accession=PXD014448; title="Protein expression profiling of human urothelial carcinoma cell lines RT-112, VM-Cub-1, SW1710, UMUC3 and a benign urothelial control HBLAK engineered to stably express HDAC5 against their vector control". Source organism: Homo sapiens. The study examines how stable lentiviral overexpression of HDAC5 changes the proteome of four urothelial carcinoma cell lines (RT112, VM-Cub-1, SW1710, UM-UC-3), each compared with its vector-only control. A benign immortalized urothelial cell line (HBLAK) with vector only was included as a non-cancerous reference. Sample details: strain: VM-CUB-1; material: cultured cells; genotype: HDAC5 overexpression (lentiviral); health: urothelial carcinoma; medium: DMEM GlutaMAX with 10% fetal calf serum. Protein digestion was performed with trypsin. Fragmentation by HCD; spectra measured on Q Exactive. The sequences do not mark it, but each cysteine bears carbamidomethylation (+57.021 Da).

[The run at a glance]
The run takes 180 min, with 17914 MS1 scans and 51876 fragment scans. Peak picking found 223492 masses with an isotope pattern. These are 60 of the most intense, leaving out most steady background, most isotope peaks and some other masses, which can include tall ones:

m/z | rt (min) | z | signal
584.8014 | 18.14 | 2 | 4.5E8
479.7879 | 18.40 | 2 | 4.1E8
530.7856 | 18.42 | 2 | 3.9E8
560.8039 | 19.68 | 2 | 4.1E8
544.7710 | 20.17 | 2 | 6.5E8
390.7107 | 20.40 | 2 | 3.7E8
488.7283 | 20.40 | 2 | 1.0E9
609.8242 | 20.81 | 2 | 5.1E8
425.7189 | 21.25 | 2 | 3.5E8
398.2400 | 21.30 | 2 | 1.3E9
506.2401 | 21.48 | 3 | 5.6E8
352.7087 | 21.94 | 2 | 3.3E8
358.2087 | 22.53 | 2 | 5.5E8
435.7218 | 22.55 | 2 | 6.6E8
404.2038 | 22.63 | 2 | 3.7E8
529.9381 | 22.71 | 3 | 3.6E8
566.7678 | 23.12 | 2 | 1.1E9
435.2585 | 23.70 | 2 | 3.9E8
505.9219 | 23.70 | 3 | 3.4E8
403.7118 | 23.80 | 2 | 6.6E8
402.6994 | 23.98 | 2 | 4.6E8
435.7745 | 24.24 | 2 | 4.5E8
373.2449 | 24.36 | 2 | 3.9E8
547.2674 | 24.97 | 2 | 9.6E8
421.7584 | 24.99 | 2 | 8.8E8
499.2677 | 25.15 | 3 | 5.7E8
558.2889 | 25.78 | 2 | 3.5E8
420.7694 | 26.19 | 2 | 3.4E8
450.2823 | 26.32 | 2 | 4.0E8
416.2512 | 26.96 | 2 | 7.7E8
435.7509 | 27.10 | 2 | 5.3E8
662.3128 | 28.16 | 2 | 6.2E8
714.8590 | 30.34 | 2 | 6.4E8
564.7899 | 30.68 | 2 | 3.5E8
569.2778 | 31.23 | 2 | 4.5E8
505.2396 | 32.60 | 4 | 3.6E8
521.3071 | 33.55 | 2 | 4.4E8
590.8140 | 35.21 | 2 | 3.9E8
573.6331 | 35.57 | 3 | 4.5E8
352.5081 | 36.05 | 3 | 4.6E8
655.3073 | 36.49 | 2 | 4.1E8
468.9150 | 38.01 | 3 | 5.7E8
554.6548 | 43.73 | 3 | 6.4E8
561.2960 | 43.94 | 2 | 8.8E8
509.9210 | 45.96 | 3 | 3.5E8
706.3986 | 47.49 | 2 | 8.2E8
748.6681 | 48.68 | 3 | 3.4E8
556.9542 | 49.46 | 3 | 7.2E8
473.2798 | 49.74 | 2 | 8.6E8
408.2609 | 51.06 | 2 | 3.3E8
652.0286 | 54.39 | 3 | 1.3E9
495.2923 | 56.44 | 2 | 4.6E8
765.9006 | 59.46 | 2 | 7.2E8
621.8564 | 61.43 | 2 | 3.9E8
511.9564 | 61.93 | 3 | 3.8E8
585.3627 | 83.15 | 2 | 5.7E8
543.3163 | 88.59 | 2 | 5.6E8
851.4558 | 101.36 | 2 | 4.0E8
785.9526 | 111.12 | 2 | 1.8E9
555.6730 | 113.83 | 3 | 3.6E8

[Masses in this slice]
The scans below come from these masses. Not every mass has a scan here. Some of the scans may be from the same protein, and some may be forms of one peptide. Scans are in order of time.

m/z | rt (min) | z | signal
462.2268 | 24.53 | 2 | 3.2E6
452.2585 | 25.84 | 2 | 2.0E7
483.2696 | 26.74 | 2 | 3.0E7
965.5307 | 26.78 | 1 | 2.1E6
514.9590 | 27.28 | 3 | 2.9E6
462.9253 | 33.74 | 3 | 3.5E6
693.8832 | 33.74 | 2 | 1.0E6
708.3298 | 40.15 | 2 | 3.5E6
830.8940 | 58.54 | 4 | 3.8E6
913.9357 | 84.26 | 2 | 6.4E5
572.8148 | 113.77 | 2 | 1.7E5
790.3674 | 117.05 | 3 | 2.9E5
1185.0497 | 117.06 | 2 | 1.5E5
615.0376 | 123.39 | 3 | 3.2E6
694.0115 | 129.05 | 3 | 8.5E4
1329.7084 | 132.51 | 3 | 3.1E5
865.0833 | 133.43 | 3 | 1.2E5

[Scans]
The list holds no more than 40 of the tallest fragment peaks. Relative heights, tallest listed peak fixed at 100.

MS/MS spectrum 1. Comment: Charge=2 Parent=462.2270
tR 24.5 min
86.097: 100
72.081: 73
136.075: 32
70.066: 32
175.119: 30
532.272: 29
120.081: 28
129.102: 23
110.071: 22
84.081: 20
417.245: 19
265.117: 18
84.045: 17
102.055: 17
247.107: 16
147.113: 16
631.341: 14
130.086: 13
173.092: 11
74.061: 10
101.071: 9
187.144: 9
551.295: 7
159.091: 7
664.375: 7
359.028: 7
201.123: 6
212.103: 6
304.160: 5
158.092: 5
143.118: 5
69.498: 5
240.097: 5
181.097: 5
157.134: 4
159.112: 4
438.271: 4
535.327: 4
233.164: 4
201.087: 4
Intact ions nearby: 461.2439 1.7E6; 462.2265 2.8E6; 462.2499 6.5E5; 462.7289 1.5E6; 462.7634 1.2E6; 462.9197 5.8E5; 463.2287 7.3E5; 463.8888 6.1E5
Peak annotations:
175.12  y1 +R
304.16  y2 +E
417.25  y3 +L
532.27  y4 +D
631.34  y5 +V
158.09  y1-17
102.06  a1
265.12  a2
72.08  imm. V
84.05  imm. E-18
86.10  imm. L/I
136.08  imm. Y
Candidate sequences:
* EYVDLER (prob. 99%)
Source protein: Core-binding factor subunit beta (CBFB, Q13951)

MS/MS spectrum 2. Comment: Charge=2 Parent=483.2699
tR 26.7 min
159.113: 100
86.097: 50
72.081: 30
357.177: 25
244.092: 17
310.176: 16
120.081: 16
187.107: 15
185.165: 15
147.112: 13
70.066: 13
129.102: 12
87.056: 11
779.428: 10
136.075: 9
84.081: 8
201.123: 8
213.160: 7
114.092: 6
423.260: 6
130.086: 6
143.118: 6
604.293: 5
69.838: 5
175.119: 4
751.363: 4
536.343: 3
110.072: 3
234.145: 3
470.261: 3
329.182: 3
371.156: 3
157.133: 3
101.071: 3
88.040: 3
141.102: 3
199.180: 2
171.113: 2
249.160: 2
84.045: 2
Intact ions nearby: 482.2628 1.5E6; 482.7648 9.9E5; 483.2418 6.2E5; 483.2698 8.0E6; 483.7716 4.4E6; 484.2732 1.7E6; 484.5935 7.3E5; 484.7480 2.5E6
Peak annotations:
147.11  y1 +K
310.18  y2 +Y
423.26  y3 +I
536.34  y4 +L
779.43  y6 +NE
187.11  b2 +SV
129.10  y1-18
130.09  y1-17
159.11  a2
244.09  int. NE
357.18  int. NEL
470.26  int. NELI
72.08  imm. V
84.05  imm. E-18
84.08  imm. K-17
86.10  imm. L/I
87.06  imm. N
136.08  imm. Y
Candidate sequences:
* SVNELIYK (prob. 99%)
Source protein: Large ribosomal subunit protein uL30 (RPL7, P18124)

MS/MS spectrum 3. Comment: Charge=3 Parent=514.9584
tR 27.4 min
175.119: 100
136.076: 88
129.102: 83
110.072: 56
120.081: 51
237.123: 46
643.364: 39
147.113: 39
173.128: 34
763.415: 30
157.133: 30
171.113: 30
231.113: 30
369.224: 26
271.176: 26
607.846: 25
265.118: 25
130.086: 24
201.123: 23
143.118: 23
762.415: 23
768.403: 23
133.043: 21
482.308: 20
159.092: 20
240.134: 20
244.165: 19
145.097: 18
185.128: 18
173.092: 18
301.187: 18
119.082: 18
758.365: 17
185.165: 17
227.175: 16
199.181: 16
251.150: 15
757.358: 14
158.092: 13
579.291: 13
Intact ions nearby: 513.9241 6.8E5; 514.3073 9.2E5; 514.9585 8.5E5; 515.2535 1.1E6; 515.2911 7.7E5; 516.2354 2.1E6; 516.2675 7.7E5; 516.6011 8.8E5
Peak annotations:
175.12  y1 +R
607.85  y10^2
643.36  y11^2 +A
158.09  y1-17
240.13  b3-18
Candidate sequences:
* GSLAADKVVEEIRR (prob. 60%)
Source protein: Peroxisomal multifunctional enzyme type 2 (HSD17B4, P51659), if the peptide is right

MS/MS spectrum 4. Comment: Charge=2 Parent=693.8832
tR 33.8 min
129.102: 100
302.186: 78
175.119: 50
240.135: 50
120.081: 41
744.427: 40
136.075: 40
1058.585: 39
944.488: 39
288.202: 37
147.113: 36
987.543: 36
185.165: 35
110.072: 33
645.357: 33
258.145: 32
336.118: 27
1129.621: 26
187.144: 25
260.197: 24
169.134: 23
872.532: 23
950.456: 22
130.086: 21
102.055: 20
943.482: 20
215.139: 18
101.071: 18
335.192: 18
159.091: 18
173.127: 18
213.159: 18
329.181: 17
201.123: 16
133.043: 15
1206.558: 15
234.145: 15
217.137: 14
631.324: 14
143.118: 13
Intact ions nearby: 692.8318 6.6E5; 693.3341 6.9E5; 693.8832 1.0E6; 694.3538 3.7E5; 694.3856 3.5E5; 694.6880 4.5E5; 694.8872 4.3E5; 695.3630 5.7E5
Peak annotations:
175.12  y1 +R
288.20  y2 +I
645.36  y5 +VEE
744.43  y6 +V
987.54  y8 +DK
1058.59  y9 +A
1129.62  y10 +A
258.15  b3 +GSL
329.18  b4 +A
240.14  b3-18
102.06  imm. E
Candidate sequences:
* GSLAADKVVEEIR (prob. 99%)
Source protein: Peroxisomal multifunctional enzyme type 2 (HSD17B4, P51659)

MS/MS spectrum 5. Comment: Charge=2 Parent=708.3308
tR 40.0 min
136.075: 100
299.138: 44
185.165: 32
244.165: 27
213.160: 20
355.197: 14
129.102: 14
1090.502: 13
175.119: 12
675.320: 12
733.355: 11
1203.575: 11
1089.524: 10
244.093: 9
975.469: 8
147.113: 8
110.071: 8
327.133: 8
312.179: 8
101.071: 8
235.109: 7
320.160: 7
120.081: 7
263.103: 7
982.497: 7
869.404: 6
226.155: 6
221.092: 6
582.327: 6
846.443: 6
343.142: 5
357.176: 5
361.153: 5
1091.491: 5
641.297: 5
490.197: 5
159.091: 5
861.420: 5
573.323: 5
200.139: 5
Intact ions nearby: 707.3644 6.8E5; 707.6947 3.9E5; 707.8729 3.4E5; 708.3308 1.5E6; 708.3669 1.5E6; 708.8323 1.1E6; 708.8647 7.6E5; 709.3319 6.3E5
Peak annotations:
147.11  y1 +K
244.17  y2 +P
573.32  y5 +SIE
733.36  y6 +C
846.44  y7 +I
1089.52  y9 +DQ
327.13  b2 +YY
129.10  y1-18
226.16  y2-18
355.20  y3-18
299.14  a2
244.09  int. DQ
343.14  int. ICS-18
357.18  int. DQI
361.15  int. ICS
490.20  int. CSIE
101.07  imm. Q
136.08  imm. Y
Candidate sequences:
* YYDQICSIEPK (prob. 99%)
Source protein: Programmed cell death 6-interacting protein (PDCD6IP, Q8WUM4)

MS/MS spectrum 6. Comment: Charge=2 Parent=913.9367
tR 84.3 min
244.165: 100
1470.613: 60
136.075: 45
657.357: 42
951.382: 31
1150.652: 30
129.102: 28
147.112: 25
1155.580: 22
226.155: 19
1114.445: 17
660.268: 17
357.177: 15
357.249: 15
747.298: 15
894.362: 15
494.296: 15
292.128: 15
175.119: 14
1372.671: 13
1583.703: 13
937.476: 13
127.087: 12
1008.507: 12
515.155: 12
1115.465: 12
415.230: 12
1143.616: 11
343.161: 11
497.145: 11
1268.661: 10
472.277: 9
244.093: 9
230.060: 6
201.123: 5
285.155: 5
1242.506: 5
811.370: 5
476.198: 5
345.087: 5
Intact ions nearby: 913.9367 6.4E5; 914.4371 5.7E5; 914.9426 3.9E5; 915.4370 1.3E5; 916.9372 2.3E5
Peak annotations:
147.11  y1 +K
244.17  y2 +P
357.25  y3 +L
472.28  y4 +D
660.27  b6
747.30  b7 +S
894.36  b8 +F
951.38  b9 +G
1114.45  b10 +Y
1242.51  b11 +Q
1470.61  b13 +LD
1583.70  b14 +L
129.10  y1-18
226.16  y2-18
292.13  int. YQ
357.18  int. QLD
136.08  imm. Y
Candidate sequences:
* M(+15.99)QD(-18.01)TSVSFGYQLDLPK (prob. 40%)
* M(+15.99)QDTSVS(-18.01)FGYQLDLPK (prob. 15%)
* M(+15.99)QDT(-18.01)SVSFGYQLDLPK (prob. 15%)
* M(+15.99)QDTS(-18.01)VSFGYQLDLPK (prob. 15%)
These differ only in where the modification sits.
Source protein: Mitochondrial import receptor subunit TOM40 homolog (TOMM40, O96008)

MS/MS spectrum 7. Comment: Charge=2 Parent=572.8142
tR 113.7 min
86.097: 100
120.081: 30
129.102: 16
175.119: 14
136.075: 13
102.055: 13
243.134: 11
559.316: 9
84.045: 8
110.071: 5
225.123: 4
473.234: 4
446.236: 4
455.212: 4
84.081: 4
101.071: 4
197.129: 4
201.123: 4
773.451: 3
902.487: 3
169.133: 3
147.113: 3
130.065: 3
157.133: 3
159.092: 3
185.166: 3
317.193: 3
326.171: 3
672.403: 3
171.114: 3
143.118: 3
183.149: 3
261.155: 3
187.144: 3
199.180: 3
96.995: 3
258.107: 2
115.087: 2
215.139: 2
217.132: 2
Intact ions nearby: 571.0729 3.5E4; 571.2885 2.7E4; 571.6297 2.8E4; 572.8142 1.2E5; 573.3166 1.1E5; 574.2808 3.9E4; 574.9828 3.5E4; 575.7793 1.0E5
Peak annotations:
175.12  y1 +R
317.19  y3 +AA
446.24  y4 +E
559.32  y5 +L
672.40  y6 +L
773.45  y7 +T
902.49  y8 +E
243.13  b2 +(+42.01)-SI
225.12  b2-18
455.21  b4-18
102.06  a1
215.14  a2
84.05  imm. E-18
86.10  imm. L/I
Candidate sequences:
* (+42.01)-SIETLLEAAR (prob. 99%)
Source protein: Max-binding protein MNT (MNT, Q99583)

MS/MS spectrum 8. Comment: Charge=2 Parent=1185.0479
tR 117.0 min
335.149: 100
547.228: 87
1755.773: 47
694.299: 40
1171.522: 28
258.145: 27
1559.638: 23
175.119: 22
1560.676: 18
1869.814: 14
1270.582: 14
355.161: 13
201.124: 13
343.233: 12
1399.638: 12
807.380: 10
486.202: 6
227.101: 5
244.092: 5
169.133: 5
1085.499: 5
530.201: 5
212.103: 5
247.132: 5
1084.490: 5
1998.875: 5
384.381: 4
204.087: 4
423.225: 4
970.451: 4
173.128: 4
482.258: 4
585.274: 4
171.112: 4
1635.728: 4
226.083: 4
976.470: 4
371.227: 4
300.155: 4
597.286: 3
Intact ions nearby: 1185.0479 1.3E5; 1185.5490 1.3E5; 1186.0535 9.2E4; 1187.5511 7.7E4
Peak annotations:
175.12  y1 +R
335.15  y2 +C
547.23  y4 +PD
694.30  y5 +F
807.38  y6 +L
1084.49  y8 +NY
1171.52  y9 +S
1270.58  y10 +V
1559.64  y12 +CE
1755.77  y14 +PV
1869.81  y15 +N
1998.88  y16 +E
201.12  b2 +SL
258.15  b3 +G
371.23  b4 +I
970.45  b9
1399.64  b13
530.20  y4-17
482.26  b5-18
597.29  b6-17
173.13  a2
343.23  a4
171.11  int. LG
212.10  int. NP
226.08  int. EN-18
244.09  int. EN
300.16  int. GIE
486.20  int. PVCE
1085.50  y8 13C
Candidate sequences:
* SLGIENPVCEVSNYLFPDCR (prob. 99%)
Source protein: Malonyl-CoA-acyl carrier protein transacylase, mitochondrial (MCAT, Q8IVS2)

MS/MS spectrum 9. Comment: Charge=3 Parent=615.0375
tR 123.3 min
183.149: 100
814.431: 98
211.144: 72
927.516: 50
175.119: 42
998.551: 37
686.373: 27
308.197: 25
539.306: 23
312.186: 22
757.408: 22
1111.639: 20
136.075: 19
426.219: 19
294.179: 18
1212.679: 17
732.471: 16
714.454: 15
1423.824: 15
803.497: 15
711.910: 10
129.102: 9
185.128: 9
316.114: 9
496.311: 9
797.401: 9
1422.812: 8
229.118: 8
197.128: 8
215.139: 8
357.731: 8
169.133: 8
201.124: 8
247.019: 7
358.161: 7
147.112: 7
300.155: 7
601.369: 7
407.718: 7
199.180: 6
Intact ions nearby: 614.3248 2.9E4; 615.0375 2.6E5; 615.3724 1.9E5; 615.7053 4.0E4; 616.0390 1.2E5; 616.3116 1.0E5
Peak annotations:
175.12  y1 +R
426.22  y3 +NH
539.31  y4 +L
686.37  y5 +F
757.41  y6 +A
814.43  y7 +G
407.72  y7^2
927.52  y8 +L
998.55  y9 +A
1111.64  y10 +L
1212.68  y11 +T
1422.81  y13 +PL
711.91  y13^2
211.14  b2 +LP
308.20  b3 +P
732.47  b7
797.40  y7-17
714.45  b7-18
183.15  a2
185.13  int. LA
197.13  int. LT-18
215.14  int. LT
496.31  int. PLTLA
Candidate sequences:
* LPPLPLTLALGAFLNHR (prob. 99%)
Source protein: Mitochondrial import receptor subunit TOM40 homolog (TOMM40, O96008)

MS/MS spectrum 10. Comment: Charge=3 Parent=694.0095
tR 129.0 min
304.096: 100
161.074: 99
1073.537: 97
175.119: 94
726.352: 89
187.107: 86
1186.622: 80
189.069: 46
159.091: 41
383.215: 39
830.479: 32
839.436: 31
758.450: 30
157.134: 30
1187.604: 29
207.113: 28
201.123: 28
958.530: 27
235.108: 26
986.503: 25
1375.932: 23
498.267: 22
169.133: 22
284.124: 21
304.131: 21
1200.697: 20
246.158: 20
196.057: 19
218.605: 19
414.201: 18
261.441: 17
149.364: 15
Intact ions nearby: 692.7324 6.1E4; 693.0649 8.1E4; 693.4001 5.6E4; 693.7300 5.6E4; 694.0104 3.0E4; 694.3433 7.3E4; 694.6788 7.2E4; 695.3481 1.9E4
Peak annotations:
175.12  y1 +R
383.22  y3 +AH
726.35  y6 +EDV
839.44  y7 +I
986.50  y8 +F
1073.54  y9 +S
1186.62  y10 +L
189.07  b2 +GM
304.10  b3 +D
161.07  a2
187.11  int. VS
201.12  int. LS
207.11  int. SF-28
235.11  int. SF
Candidate sequences:
* GMDVSFSGILSFIEDVAHR (prob. 99%)
Source protein: tRNA N6-adenosine threonylcarbamoyltransferase (OSGEP, Q9NPF4)

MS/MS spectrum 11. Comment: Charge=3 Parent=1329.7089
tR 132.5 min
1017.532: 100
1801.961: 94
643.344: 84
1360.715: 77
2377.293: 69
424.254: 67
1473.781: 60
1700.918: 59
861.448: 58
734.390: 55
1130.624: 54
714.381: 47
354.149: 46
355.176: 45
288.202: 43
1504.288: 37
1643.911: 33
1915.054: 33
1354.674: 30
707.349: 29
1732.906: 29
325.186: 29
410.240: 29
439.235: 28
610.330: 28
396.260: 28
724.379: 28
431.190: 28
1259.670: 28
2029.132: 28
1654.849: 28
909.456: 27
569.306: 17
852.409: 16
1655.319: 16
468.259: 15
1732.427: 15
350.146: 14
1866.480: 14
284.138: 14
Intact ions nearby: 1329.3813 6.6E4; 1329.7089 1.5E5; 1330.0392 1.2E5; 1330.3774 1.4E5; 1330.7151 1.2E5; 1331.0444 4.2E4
Peak annotations:
288.20  y2 +LR
643.34  y5 +PEE
714.38  y6 +A
861.45  y7 +F
1017.53  y9 +GV
1130.62  y10 +L
1259.67  y11 +E
1360.72  y12 +T
1473.78  y13 +I
1643.91  y15 +GI
1700.92  y16 +G
1801.96  y17 +T
1915.05  y18 +I
2377.29  y22
1504.29  y28^2
1654.85  y30^2 +WN(+0.98)
1732.91  y32^2 +GV
1866.48  y35^2 +PGI
410.24  b5
325.19  int. PGIG
350.15  int. PHD
424.25  int. PGIGV
Candidate sequences:
* IAAPGIGVWN(+0.98)PAFDVTPHDLITGGIITELGVFAPEELR (prob. 80%)
* IAAPGIGVWNPAFDVTPHDLITGGIITELGVFAPEELR picked at isotope +1 (prob. 15%)
The 1 Da shift has two readings: isotope or deamidation.
Source protein: Methylthioribose-1-phosphate isomerase (MRI1, Q9BV20)

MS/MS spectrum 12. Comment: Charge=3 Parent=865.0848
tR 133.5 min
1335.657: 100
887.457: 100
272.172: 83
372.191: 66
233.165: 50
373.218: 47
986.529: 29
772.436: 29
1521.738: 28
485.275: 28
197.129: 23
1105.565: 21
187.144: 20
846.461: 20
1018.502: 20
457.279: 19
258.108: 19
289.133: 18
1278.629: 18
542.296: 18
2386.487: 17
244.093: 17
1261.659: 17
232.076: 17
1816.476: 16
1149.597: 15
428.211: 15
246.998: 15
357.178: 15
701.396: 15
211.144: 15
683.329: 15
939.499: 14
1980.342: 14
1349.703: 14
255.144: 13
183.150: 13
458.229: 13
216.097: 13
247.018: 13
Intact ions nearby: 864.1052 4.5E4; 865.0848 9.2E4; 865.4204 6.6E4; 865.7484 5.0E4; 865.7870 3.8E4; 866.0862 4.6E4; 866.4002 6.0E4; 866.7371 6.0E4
Peak annotations:
272.17  y2 +PR
373.22  y3 +T
701.40  y6 +TNL
772.44  y7 +A
887.46  y8 +D
986.53  y9 +V
1149.60  y10 +Y
1278.63  y11 +E
1335.66  y12 +G
1521.74  y13 +W
372.19  b3 +(-17.03)-QLF
485.28  b4 +I
542.30  b5 +G
255.14  y2-17
197.13  a2
457.28  a4
216.10  int. TN
232.08  int. AC
244.09  int. GGE
258.11  int. GEA
357.18  int. IGGE
Candidate sequences:
* (-17.03)-QLFIGGEACLWGEYVDATNLTPR (prob. 99%)
Source protein: Beta-hexosaminidase subunit beta (HEXB, P07686)

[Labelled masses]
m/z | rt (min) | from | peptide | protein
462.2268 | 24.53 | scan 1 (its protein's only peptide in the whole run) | EYVDLER | CBFB (rests on one peptide)
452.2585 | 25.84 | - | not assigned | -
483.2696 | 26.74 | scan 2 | SVNELIYK | RPL7
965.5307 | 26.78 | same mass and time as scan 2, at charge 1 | SVNELIYK | RPL7
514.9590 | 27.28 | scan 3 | GSLAADKVVEEIRR (uncertain) | HSD17B4, if the peptide is right
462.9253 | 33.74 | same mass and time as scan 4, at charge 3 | GSLAADKVVEEIR | HSD17B4
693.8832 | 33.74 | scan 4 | GSLAADKVVEEIR | HSD17B4
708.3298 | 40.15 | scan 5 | YYDQICSIEPK | PDCD6IP
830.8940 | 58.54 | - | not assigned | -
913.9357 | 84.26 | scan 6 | M(+15.99)QD(-18.01)TSVSFGYQLDLPK (site uncertain) | TOMM40
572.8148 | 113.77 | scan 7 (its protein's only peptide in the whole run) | (+42.01)-SIETLLEAAR | MNT (rests on one peptide)
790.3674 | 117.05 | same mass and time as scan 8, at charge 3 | SLGIENPVCEVSNYLFPDCR | MCAT
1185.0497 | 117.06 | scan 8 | SLGIENPVCEVSNYLFPDCR | MCAT
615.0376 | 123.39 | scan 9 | LPPLPLTLALGAFLNHR | TOMM40
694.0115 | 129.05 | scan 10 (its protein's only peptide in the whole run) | GMDVSFSGILSFIEDVAHR | OSGEP (rests on one peptide)
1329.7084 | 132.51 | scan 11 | IAAPGIGVWN(+0.98)PAFDVTPHDLITGGIITELGVFAPEELR (uncertain) | MRI1
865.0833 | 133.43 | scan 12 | (-17.03)-QLFIGGEACLWGEYVDATNLTPR | HEXB

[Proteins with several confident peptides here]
- Scans 6 and 9: 2 peptides of Mitochondrial import receptor subunit TOM40 homolog (TOMM40, O96008). These scans cover residues 294-309 and 332-348 of its 361 residues.